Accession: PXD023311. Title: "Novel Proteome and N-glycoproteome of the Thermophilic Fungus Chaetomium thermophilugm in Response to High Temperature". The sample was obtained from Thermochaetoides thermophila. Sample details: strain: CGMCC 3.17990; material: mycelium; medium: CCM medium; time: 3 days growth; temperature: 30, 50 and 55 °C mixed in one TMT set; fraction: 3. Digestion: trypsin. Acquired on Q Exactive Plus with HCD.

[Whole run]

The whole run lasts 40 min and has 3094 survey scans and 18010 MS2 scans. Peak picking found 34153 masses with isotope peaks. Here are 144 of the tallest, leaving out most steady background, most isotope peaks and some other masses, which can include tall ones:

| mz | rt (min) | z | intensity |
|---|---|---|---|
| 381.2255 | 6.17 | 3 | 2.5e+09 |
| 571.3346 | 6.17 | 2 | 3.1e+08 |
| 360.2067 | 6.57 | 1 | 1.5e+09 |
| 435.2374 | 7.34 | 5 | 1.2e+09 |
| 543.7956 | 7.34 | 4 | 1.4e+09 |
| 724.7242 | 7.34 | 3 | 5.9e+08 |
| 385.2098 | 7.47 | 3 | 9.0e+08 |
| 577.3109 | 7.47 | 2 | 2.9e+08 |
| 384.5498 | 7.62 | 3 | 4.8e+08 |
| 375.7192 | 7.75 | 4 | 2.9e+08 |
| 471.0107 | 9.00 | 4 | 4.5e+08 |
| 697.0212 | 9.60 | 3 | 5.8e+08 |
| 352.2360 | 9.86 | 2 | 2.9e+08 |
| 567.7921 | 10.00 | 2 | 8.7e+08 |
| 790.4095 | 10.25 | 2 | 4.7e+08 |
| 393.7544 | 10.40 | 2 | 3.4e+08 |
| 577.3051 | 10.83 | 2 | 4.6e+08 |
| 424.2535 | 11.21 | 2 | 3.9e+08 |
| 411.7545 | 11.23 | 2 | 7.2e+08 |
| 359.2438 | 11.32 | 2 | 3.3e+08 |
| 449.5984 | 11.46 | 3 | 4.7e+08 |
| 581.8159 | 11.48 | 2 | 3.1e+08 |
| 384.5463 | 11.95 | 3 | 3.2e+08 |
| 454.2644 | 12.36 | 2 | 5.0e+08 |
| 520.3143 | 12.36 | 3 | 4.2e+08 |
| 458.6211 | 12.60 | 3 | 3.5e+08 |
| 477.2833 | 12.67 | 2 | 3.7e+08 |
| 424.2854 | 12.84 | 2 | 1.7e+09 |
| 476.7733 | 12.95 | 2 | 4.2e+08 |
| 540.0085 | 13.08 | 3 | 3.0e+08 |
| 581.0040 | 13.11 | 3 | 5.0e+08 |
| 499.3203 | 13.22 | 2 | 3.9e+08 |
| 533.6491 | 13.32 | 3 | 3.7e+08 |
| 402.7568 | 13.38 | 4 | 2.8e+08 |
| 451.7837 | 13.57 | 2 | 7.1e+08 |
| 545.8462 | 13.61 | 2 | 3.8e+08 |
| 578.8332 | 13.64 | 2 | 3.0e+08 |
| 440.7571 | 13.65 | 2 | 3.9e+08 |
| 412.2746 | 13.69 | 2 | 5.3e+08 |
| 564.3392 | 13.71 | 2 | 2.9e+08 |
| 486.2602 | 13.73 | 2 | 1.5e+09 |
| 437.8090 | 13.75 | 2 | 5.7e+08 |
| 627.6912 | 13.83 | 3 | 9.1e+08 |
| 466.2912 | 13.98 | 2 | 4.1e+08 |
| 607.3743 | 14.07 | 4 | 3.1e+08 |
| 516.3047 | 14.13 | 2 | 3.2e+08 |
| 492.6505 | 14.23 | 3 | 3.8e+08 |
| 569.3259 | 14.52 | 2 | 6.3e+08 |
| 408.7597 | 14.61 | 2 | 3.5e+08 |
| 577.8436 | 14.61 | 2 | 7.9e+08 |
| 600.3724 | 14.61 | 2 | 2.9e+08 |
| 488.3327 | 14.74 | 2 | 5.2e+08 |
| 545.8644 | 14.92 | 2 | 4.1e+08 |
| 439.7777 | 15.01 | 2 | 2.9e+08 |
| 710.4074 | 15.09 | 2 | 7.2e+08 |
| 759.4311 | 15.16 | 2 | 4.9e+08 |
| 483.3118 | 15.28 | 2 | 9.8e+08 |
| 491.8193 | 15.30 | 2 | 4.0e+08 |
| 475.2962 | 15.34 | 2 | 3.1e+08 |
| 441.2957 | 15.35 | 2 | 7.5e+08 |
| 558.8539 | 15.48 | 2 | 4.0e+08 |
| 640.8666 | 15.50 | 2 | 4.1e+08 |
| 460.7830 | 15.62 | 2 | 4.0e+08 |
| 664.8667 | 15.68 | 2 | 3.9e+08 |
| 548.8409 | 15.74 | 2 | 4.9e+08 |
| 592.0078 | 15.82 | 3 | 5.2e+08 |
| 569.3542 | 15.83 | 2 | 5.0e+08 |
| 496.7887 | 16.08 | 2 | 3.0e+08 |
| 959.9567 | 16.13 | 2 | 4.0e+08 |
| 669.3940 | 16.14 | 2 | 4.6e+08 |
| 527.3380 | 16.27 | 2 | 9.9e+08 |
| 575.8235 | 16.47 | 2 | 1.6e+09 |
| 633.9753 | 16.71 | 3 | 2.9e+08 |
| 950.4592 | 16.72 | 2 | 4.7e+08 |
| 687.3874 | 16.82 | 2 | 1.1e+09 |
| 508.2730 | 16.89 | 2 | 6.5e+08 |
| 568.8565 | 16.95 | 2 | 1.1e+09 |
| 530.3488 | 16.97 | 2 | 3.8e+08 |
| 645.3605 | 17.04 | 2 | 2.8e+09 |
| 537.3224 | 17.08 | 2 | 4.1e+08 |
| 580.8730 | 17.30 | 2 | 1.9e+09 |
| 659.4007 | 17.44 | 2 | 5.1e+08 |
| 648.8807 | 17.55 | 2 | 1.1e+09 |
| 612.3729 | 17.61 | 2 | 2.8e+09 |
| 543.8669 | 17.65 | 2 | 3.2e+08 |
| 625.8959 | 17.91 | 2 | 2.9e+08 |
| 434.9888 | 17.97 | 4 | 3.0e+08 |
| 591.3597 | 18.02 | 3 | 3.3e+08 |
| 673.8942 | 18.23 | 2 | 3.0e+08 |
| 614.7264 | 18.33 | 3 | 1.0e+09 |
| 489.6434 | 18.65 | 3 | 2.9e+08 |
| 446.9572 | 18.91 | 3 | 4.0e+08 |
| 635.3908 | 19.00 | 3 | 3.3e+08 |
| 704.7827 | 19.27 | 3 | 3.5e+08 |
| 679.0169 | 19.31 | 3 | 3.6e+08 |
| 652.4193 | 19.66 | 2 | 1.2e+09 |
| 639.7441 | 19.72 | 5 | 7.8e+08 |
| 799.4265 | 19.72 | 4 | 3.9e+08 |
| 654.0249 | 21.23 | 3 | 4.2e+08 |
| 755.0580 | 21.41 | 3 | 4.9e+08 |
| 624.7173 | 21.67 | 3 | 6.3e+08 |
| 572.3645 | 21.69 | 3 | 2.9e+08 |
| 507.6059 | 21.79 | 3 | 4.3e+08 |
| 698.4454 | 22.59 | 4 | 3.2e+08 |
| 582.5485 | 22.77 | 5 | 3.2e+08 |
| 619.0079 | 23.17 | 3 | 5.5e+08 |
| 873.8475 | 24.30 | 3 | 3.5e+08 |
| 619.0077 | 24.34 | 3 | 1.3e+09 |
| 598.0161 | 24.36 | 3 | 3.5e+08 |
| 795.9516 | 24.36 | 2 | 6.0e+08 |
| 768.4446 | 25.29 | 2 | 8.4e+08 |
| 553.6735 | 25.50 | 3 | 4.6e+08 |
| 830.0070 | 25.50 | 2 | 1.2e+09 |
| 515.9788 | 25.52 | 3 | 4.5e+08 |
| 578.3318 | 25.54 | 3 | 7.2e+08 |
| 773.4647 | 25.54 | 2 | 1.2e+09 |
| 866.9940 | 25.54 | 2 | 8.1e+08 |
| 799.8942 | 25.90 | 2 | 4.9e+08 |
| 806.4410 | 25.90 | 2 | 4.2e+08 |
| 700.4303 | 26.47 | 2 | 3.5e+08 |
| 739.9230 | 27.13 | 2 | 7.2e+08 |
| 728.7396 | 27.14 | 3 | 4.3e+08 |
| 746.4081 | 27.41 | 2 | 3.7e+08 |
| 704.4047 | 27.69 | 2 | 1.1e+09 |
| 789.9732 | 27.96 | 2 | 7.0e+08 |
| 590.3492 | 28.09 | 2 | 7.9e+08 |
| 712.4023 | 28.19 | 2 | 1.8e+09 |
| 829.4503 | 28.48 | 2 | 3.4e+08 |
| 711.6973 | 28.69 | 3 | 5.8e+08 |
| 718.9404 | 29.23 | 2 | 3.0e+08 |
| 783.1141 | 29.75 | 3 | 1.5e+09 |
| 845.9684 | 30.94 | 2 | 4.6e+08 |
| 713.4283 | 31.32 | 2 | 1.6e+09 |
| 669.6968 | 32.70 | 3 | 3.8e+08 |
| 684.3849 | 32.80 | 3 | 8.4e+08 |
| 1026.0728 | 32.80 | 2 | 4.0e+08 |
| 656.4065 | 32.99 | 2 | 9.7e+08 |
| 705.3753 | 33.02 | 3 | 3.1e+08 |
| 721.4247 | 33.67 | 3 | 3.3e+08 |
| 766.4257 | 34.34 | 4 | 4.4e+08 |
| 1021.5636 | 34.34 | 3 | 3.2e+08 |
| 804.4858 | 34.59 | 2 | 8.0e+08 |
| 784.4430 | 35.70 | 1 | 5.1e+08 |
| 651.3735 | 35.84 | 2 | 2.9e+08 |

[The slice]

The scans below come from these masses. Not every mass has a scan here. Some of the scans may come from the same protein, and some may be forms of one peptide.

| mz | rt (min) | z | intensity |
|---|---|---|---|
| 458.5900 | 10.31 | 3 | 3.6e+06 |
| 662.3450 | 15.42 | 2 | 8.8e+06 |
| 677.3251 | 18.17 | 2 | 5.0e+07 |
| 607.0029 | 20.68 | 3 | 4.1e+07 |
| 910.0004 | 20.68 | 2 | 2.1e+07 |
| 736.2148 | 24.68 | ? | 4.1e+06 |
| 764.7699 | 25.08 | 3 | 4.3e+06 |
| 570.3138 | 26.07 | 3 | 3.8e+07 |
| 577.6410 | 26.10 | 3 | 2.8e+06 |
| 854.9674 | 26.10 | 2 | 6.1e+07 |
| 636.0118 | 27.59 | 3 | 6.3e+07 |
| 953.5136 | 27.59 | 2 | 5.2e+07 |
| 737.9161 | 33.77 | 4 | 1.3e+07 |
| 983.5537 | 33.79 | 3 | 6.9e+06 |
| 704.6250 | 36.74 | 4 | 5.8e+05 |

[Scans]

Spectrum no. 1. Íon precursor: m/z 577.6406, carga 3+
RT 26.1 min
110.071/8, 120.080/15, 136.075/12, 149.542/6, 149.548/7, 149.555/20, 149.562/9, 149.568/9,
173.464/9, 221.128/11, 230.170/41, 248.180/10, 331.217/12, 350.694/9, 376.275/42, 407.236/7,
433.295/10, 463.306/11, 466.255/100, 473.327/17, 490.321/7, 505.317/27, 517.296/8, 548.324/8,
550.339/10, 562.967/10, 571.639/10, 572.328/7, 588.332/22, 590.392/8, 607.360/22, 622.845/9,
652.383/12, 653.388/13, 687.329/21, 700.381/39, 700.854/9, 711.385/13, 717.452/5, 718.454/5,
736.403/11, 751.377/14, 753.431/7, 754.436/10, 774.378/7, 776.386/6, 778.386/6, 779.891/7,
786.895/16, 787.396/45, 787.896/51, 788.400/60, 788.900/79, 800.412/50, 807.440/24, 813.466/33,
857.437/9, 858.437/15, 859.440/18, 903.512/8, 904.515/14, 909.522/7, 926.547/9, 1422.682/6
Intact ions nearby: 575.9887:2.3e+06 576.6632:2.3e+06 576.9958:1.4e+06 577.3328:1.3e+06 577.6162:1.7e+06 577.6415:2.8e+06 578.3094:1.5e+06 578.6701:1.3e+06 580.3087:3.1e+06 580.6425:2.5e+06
First choice: none found

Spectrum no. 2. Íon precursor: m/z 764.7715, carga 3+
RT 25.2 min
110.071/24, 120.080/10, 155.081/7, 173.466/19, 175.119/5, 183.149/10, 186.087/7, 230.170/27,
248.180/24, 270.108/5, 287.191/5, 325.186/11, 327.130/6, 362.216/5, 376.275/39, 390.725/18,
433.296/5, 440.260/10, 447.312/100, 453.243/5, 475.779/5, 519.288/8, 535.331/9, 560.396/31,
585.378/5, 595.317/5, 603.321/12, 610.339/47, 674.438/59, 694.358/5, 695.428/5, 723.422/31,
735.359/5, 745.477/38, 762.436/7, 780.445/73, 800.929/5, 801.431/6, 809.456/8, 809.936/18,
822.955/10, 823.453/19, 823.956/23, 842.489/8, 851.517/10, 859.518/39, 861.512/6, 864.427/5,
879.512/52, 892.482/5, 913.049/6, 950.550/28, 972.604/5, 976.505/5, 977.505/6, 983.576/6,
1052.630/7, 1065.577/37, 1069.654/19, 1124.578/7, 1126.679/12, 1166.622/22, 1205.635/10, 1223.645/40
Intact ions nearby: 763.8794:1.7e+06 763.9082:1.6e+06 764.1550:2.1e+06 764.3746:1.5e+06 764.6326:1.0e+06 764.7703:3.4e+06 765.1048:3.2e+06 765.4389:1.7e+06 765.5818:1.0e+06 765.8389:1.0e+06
First choice: [+229.1629]-GPPEIGVADTGPLNANIAK[+229.1629] (confident, 99%)
Protein: Uncharacterized protein (CTHT_0073620, G0SHW6, Chaetomium thermophilum)
What each peak is:
int(GP) 155.081
int(NA) 186.087
intact tag 230.170
b1+ 287.191
int(PLN) 325.186
y1+ 376.275
y2+ 447.312
y8++ 535.331
y3+ 560.396
b4+ 610.339
y4+ 674.438
a5+ 695.428
b5+ 723.422
y5+ 745.477
b6-H2O+ 762.436
b6+ 780.445
y6-NH3+ 842.489
a7+ 851.517
y6+ 859.518
b7+ 879.512
b8+ 950.550
y7+ 972.604
y8-NH3+ 1052.630
b9+ 1065.577
y8+ 1069.654
y9+ 1126.679
b10+ 1166.622
b11-H2O+ 1205.635
b11+ 1223.645

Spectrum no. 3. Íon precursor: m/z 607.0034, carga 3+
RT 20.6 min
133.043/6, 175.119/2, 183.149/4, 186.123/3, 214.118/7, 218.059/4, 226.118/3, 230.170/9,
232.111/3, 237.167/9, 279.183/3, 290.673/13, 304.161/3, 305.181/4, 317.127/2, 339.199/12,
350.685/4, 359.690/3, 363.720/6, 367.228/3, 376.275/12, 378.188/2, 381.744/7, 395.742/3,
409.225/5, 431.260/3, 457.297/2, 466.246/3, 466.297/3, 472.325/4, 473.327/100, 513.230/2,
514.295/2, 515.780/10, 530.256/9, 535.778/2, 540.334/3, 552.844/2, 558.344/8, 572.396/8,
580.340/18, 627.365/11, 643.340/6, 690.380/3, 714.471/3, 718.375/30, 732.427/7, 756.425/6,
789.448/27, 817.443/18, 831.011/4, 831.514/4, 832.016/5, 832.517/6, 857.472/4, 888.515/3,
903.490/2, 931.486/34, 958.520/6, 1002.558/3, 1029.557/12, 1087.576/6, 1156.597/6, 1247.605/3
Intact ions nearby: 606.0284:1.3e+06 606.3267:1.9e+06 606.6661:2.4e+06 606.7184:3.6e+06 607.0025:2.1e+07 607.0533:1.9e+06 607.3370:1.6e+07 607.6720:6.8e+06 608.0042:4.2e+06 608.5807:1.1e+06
First choice: [+229.1629]-LGGTC[+57.0215]VNVGC[+57.0215]VPK[+229.1629] (confident, 99%)
Protein: Glutathione reductase (CTHT_0001910, G0RZ70, Chaetomium thermophilum)
What each peak is:
imm C(cam) 133.043
int(VN-CO) 186.123
int(VN) 214.118
int(GC[+57.0215]) 218.059
intact tag 230.170
y2++ 237.167
int(VGC[+57.0215]) 317.127
y1+ 376.275
b3+ 457.297
y2+ 473.327
b4-H2O+ 540.334
b4+ 558.344
y3+ 572.396
a5+ 690.380
b5+ 718.375
y4+ 732.427
y5+ 789.448
b6+ 817.443
y6+ 888.515
a7+ 903.490
b7+ 931.486
y7+ 1002.558
b9+ 1087.576
b10+ 1247.605
Likely also present: [+229.1629]-HVNPIATTLIPEER, charge 3, m/z 607.02; its peaks: y1+ 175.119, y2+ 304.161, b2+ 466.297, y4+ 530.256, b3+ 580.340, y5+ 643.340, y6+ 756.425, y7+ 857.472, y8+ 958.520, y9+ 1029.557

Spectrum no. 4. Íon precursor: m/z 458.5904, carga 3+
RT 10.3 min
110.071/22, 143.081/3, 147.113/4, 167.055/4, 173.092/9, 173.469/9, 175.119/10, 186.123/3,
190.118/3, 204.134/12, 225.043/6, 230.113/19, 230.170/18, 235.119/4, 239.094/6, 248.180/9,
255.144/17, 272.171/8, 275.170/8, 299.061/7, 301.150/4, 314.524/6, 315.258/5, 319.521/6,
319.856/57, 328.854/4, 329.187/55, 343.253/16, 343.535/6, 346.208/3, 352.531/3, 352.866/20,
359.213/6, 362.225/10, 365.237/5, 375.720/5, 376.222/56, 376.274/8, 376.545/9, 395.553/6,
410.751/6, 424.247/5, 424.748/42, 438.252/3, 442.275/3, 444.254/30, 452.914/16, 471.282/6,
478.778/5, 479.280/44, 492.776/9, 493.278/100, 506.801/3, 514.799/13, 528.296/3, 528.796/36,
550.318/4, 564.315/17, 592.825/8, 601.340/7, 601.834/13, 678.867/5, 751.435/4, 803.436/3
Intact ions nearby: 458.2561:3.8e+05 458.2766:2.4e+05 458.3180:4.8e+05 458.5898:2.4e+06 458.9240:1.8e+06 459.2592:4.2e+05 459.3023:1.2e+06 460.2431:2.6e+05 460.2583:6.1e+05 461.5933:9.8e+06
First choice: no peptide assigned

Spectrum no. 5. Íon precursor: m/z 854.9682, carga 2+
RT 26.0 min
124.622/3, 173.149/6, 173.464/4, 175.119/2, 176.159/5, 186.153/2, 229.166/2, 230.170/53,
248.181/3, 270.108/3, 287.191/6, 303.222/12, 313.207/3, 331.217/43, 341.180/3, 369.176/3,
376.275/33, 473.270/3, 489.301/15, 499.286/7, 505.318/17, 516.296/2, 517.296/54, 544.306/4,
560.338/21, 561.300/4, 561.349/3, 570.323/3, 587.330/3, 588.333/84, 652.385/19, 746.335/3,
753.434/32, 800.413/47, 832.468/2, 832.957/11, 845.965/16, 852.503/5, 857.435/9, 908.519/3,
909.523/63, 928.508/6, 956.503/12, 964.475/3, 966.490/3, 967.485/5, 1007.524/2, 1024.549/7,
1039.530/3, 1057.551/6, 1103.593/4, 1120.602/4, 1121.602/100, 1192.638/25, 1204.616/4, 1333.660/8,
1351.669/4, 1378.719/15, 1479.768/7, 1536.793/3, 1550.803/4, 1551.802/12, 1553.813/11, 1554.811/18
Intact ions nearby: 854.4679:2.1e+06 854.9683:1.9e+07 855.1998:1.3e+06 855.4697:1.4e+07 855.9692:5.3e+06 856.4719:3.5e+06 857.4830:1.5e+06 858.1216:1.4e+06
First choice: [+229.1629]-TWAPDGVTFEK[+229.1629] (confident, 99%)
Protein: serine--tRNA ligase (CTHT_0028030, G0S7G2, Chaetomium thermophilum)
What each peak is:
intact tag 230.170
int(PDG) 270.108
a1+ 303.222
b1+ 331.217
int(PDGV) 369.176
y1+ 376.275
a2+ 489.301
b2-H2O+ 499.286
y2+ 505.318
b2+ 517.296
a3+ 560.338
y8++ 561.300
b3-H2O+ 570.323
b3+ 588.333
y3+ 652.385
y4+ 753.434
b5+ 800.413
precursor-H2O++ 845.965
y5+ 852.503
b6+ 857.435
y6+ 909.523
a7+ 928.508
b7+ 956.503
y7-NH3+ 1007.524
y7+ 1024.549
b8-H2O+ 1039.530
b8+ 1057.551
y8-H2O+ 1103.593
y8+ 1121.602
y9+ 1192.638
b9+ 1204.616
b10+ 1333.660
y10+ 1378.719

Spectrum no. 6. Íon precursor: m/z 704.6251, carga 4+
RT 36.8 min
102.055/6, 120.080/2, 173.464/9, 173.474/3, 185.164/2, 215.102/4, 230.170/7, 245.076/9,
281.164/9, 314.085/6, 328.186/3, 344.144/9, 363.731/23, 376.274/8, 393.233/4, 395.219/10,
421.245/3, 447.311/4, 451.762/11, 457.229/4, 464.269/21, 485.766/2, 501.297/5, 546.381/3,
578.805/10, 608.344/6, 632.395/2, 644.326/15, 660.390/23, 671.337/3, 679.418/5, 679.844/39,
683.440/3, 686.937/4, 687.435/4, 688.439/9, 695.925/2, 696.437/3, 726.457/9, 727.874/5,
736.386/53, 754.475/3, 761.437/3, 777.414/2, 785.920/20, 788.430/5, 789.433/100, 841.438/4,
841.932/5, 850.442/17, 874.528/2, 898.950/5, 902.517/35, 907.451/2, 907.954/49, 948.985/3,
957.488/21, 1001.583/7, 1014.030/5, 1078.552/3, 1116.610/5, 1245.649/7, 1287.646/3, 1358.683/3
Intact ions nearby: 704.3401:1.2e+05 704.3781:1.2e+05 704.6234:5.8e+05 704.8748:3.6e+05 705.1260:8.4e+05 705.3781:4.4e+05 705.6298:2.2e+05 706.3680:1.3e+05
First choice: [+229.1629]-YAPVEIVDEVIAMWEDH[+57.0215]RK[+229.1629] (likely, 75%)
Protein: serine--tRNA ligase (CTHT_0028030, G0S7G2, Chaetomium thermophilum), if the peptide is right
What each peak is:
imm E 102.055
int(VD) 215.102
intact tag 230.170
int(DE) 245.076
y4+++ 281.164
int(IVD) 328.186
int(VDE) 344.144
y3++ 363.731
y1+ 376.274
b1+ 393.233
y4++ 421.245
int(EIVD) 457.229
b2+ 464.269
y5++ 485.766
y6++ 578.805
a4+ 632.395
y7++ 644.326
b4+ 660.390
y8-NH3++ 671.337
y8++ 679.844
y3+ 726.457
y9-NH3++ 727.874
y9++ 736.386
a5+ 761.437
y10++ 785.920
b5+ 789.433
y11-H2O++ 841.438
y11-NH3++ 841.932
y11++ 850.442
y12-H2O++ 898.950
b6+ 902.517
y12++ 907.954
y13++ 957.488
b7+ 1001.583
y14++ 1014.030
y15++ 1078.552
b8+ 1116.610
b9+ 1245.649
y7+ 1287.646
y8+ 1358.683

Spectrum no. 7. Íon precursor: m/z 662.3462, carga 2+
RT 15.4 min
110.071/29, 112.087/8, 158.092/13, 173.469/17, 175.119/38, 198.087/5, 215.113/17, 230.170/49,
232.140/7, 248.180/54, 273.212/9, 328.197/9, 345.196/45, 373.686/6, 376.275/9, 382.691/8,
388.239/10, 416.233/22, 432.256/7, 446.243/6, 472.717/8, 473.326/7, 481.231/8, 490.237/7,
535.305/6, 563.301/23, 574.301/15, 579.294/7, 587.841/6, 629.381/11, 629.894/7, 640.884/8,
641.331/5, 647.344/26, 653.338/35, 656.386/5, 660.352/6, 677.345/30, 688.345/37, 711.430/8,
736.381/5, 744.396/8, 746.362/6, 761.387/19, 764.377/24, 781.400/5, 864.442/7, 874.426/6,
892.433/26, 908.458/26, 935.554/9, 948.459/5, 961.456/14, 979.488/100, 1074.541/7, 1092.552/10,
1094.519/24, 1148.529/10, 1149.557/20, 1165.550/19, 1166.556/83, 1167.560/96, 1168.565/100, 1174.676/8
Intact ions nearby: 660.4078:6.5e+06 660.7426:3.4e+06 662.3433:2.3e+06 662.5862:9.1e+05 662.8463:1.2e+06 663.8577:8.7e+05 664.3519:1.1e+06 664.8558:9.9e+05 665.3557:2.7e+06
First choice: [+229.1629]-DAFNSQSLGR (confident, 99%)
Protein: Ubiquitin-activating enzyme-like protein (CTHT_0001750, G0RZ54, Chaetomium thermophilum)
What each peak is:
imm R-NH3 112.087
y1-NH3+ 158.092
y1+ 175.119
y2-NH3+ 215.113
intact tag 230.170
y2+ 232.140
y3-NH3+ 328.197
b1+ 345.196
a2+ 388.239
b2+ 416.233
y4+ 432.256
a3+ 535.305
b3+ 563.301
y6+ 647.344
precursor-H2O++ 653.338
b4+ 677.345
a5+ 736.381
b5-H2O+ 746.362
y7+ 761.387
b5+ 764.377
a6+ 864.442
b6-H2O+ 874.426
b6+ 892.433
y8+ 908.458
b7-H2O+ 961.456
y9+ 979.488
b8-H2O+ 1074.541
b8+ 1092.552

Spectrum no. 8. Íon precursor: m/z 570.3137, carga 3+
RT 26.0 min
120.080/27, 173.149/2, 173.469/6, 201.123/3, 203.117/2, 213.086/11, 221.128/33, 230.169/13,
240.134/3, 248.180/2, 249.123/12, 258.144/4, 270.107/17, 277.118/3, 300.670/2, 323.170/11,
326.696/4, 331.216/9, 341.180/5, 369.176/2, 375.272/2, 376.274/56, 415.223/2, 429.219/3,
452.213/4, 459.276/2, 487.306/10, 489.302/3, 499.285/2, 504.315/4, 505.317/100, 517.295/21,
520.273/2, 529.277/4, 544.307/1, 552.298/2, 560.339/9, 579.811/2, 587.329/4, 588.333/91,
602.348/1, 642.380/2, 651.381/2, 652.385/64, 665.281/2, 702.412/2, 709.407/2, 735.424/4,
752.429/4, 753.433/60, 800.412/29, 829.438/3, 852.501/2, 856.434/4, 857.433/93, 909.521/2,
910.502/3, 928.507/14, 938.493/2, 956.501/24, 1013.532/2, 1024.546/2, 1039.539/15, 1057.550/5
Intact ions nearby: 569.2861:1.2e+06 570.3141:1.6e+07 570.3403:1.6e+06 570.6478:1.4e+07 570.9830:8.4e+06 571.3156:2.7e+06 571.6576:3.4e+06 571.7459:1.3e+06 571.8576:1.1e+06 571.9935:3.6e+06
The same neutral mass as scan 5, at another charge and at about the same time. Shared peaks include that scan's b8+, y1+, y2+, y3+, y4+, y5+, y6+ and y7+.
First choice: [+229.1629]-TWAPDGVTFEK[+229.1629] (confident, 99%)
Protein: serine--tRNA ligase (CTHT_0028030, G0S7G2, Chaetomium thermophilum)
What each peak is:
imm F 120.080
int(VT) 201.123
int(PD) 213.086
int(TF-CO) 221.128
intact tag 230.169
int(GVT-H2O) 240.134
int(TF) 249.123
int(GVT) 258.144
int(PDG) 270.107
int(FE) 277.118
y3++ 326.696
b1+ 331.216
int(PDGV) 369.176
y1+ 376.274
y2-H2O+ 487.306
a2+ 489.302
b2-H2O+ 499.285
y2+ 505.317
b2+ 517.295
y8-H2O++ 552.298
a3+ 560.339
b3+ 588.333
y3+ 652.385
y4-H2O+ 735.424
y4+ 753.433
b5+ 800.412
a6+ 829.438
y5+ 852.501
b6+ 857.433
y6+ 909.521
a7+ 928.507
b7-H2O+ 938.493
b7+ 956.501
y7+ 1024.546
b8-H2O+ 1039.539
b8+ 1057.550

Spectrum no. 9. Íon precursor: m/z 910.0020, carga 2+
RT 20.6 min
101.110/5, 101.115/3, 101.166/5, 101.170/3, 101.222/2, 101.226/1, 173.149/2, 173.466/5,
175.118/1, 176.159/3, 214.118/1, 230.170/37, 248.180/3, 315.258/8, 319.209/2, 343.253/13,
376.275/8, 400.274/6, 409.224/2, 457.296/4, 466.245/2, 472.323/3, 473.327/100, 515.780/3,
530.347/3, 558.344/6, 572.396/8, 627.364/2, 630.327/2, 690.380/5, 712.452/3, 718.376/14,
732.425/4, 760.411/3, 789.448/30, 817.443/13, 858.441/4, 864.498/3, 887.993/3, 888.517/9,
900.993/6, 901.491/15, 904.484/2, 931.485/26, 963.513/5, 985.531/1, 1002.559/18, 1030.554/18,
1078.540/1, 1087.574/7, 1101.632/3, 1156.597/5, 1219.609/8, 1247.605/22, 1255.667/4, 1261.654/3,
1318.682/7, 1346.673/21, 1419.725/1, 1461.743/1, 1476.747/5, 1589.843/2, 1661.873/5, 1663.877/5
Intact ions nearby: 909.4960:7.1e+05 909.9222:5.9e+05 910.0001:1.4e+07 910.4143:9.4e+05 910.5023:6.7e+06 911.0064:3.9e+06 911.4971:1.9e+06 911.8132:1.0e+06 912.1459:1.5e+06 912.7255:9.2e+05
Same neutral mass as scan 3, in a different charge state and at about the same time. The peaks in common include that scan's b10+, y1+, y2+, y3+, y4+, y5+, y6+ and y7+.
First choice: [+229.1629]-LGGTC[+57.0215]VNVGC[+57.0215]VPK[+229.1629] (confident, 99%)
Protein: Glutathione reductase (CTHT_0001910, G0RZ70, Chaetomium thermophilum)
What each peak is:
int(VN) 214.118
intact tag 230.170
a1+ 315.258
b1+ 343.253
y1+ 376.275
b2+ 400.274
b3+ 457.296
y2+ 473.327
a4+ 530.347
b4+ 558.344
y3+ 572.396
a5+ 690.380
b5+ 718.376
y4+ 732.425
y5+ 789.448
b6+ 817.443
y6+ 888.517
precursor-H2O++ 900.993
precursor-NH3++ 901.491
b7+ 931.485
y7-NH3+ 985.531
y7+ 1002.559
b8+ 1030.554
b9+ 1087.574
y8+ 1101.632
a10+ 1219.609
b10+ 1247.605
y9+ 1261.654
a11+ 1318.682
b11+ 1346.673
y11+ 1419.725
y12+ 1476.747

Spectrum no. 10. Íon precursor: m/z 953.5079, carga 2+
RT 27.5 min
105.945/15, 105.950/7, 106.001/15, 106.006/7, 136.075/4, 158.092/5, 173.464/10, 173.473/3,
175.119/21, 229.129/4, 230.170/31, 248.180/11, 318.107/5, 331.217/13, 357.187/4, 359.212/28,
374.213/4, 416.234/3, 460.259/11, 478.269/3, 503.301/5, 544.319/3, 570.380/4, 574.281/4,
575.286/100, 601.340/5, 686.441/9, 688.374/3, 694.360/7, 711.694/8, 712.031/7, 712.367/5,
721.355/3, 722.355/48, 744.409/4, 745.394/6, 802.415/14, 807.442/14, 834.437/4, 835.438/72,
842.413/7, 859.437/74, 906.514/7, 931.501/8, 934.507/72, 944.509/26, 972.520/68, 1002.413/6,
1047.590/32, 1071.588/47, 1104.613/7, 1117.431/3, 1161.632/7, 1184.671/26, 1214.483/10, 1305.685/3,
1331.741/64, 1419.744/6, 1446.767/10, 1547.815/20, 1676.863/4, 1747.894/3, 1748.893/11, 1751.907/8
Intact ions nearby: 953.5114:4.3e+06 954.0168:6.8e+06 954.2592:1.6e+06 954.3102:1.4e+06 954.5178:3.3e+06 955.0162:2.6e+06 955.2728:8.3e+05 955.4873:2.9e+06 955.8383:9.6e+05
First choice: [+229.1629]-ETDFLVIGGGSGGLGAAR (probable, 90%)
Protein: Glutathione reductase (CTHT_0001910, G0RZ70, Chaetomium thermophilum)
What each peak is:
y1-NH3+ 158.092
y1+ 175.119
y2-NH3+ 229.129
intact tag 230.170
a1+ 331.217
y4-NH3+ 357.187
b1+ 359.212
y4+ 374.213
b2+ 460.259
y6+ 544.319
b3+ 575.286
y7+ 601.340
y8+ 688.374
a4+ 694.360
b4+ 722.355
y9+ 745.394
y10+ 802.415
a5+ 807.442
b5+ 835.438
y11-NH3+ 842.413
y11+ 859.437
a6+ 906.514
b6+ 934.507
precursor-H2O++ 944.509
y12+ 972.520
b7+ 1047.590
y13+ 1071.588
b8+ 1104.613
b9+ 1161.632
y14+ 1184.671
b11+ 1305.685
y15+ 1331.741
y16+ 1446.767
y17+ 1547.815

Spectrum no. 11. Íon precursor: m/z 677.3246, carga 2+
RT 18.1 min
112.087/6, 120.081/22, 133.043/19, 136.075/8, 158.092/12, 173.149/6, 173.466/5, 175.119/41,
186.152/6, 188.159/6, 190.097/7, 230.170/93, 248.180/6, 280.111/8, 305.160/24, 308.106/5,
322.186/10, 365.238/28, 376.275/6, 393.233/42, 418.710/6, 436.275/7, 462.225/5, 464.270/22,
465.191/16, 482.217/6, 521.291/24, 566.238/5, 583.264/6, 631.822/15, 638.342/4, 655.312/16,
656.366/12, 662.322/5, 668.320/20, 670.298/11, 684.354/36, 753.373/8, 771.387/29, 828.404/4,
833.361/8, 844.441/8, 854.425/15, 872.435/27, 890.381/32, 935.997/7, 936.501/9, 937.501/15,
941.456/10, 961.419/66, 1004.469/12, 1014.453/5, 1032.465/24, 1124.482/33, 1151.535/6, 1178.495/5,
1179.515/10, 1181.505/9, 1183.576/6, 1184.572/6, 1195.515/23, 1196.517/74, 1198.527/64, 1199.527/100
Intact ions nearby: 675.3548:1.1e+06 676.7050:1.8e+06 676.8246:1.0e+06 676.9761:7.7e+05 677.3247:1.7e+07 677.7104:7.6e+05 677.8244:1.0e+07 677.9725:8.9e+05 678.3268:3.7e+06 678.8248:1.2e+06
First choice: [+229.1629]-YAGYSTC[+57.0215]FR (confident, 99%)
Protein: serine--tRNA ligase (CTHT_0028030, G0S7G2, Chaetomium thermophilum)
What each peak is:
imm R-NH3 112.087
imm F 120.081
imm C(cam) 133.043
imm Y 136.075
y1-NH3+ 158.092
y1+ 175.119
intact tag 230.170
int(C[+57.0215]F-CO) 280.111
y2-NH3+ 305.160
int(C[+57.0215]F) 308.106
y2+ 322.186
a1+ 365.238
b1+ 393.233
a2+ 436.275
b2+ 464.270
y3-NH3+ 465.191
y3+ 482.217
b3+ 521.291
y4-NH3+ 566.238
y4+ 583.264
precursor-H2O++ 668.320
y5+ 670.298
b4+ 684.354
b5-H2O+ 753.373
b5+ 771.387
y6+ 833.361
a6+ 844.441
b6-H2O+ 854.425
b6+ 872.435
y7+ 890.381
y8+ 961.419
a7+ 1004.469
b7-H2O+ 1014.453
b7+ 1032.465

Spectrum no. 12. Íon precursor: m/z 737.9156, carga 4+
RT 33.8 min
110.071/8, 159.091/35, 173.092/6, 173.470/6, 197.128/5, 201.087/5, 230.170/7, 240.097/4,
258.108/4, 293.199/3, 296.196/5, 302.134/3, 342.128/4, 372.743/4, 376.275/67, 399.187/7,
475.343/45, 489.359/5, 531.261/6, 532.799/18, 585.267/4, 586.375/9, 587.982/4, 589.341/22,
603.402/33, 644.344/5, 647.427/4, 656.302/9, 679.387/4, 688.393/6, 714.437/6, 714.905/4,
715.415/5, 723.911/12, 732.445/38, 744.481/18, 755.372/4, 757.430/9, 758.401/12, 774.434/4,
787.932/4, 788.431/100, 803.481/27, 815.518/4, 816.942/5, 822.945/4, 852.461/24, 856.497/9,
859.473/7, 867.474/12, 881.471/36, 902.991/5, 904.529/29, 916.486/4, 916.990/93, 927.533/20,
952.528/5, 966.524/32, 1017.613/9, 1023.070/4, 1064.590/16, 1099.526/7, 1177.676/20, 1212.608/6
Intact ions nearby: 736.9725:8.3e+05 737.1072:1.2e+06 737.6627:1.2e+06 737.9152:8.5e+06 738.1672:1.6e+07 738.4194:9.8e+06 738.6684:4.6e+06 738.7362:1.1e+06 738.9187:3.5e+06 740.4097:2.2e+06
First choice: [+229.1629]-EGDLIVAHLPTAEWAVLTAEQVK[+229.1629] (confident, 99%)
Protein: Dehydrogenase FUB6 (CTHT_0049510, G0SBA4, Chaetomium thermophilum)
What each peak is:
imm H 110.071
imm W 159.091
int(TA) 173.092
int(AE) 201.087
intact tag 230.170
int(EQ-H2O) 240.097
int(EQ) 258.108
int(TAE) 302.134
y1+ 376.275
int(PTAE) 399.187
y2+ 475.343
b3+ 531.261
b8++ 532.799
int(PTAEW) 585.267
y3-NH3+ 586.375
b9++ 589.341
y3+ 603.402
b4+ 644.344
int(PTAEWA) 656.302
b11-H2O++ 679.387
b11++ 688.393
y4-H2O+ 714.437
b12-H2O++ 714.905
y4-NH3+ 715.415
b12++ 723.911
y4+ 732.445
b5+ 757.430
b13++ 788.431
y5+ 803.481
b6+ 856.497
b14++ 881.471
y6+ 904.529
b15++ 916.990
b7+ 927.533
b16++ 966.524
y7+ 1017.613
b17++ 1023.070
b8+ 1064.590
b9+ 1177.676
Likely also present: [+229.1629]-EVGGWPEDLWAPSALK[+229.1629], charge 3, m/z 738.40; its peaks: y2+ 489.359, y4+ 647.427, y5+ 744.481, b5+ 758.401, y6+ 815.518, b8+ 1099.526, b9+ 1212.608

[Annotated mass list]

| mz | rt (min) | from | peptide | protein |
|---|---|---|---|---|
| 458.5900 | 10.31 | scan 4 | unknown | - |
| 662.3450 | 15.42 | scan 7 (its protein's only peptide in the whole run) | [+229.1629]-DAFNSQSLGR | Ubiquitin-activating enzyme-like protein (G0RZ54) (rests on one peptide) |
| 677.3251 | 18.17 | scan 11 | [+229.1629]-YAGYSTC[+57.0215]FR | serine--tRNA ligase (G0S7G2) |
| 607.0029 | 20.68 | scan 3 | [+229.1629]-LGGTC[+57.0215]VNVGC[+57.0215]VPK[+229.1629] | Glutathione reductase (G0RZ70) |
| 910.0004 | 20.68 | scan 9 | [+229.1629]-LGGTC[+57.0215]VNVGC[+57.0215]VPK[+229.1629] | Glutathione reductase (G0RZ70) |
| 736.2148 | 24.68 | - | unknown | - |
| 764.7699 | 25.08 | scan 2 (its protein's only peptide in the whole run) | [+229.1629]-GPPEIGVADTGPLNANIAK[+229.1629] | Uncharacterized protein (G0SHW6) (rests on one peptide) |
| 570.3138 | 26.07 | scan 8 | [+229.1629]-TWAPDGVTFEK[+229.1629] | serine--tRNA ligase (G0S7G2) |
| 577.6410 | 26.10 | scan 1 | unknown | - |
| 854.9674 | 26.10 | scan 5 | [+229.1629]-TWAPDGVTFEK[+229.1629] | serine--tRNA ligase (G0S7G2) |
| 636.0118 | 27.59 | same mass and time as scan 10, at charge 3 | [+229.1629]-ETDFLVIGGGSGGLGAAR | Glutathione reductase (G0RZ70) |
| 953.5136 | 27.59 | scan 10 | [+229.1629]-ETDFLVIGGGSGGLGAAR | Glutathione reductase (G0RZ70) |
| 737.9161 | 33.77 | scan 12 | [+229.1629]-EGDLIVAHLPTAEWAVLTAEQVK[+229.1629] | Dehydrogenase FUB6 (G0SBA4) |
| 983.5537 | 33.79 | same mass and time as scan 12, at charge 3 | [+229.1629]-EGDLIVAHLPTAEWAVLTAEQVK[+229.1629] | Dehydrogenase FUB6 (G0SBA4) |
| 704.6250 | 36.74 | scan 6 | [+229.1629]-YAPVEIVDEVIAMWEDH[+57.0215]RK[+229.1629] (uncertain) | serine--tRNA ligase (G0S7G2), if the peptide is right |

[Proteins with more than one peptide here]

- Scans 3, 9 and 10: 2 peptides of Glutathione reductase (CTHT_0001910, G0RZ70, Chaetomium thermophilum). These scans cover residues 7-24 and 42-54 of its 469 residues.
- Scans 5, 8 and 11: 2 peptides of serine--tRNA ligase (CTHT_0028030, G0S7G2, Chaetomium thermophilum). These scans cover residues 120-130 and 251-259 of its 439 residues. Scan 6 may belong here too.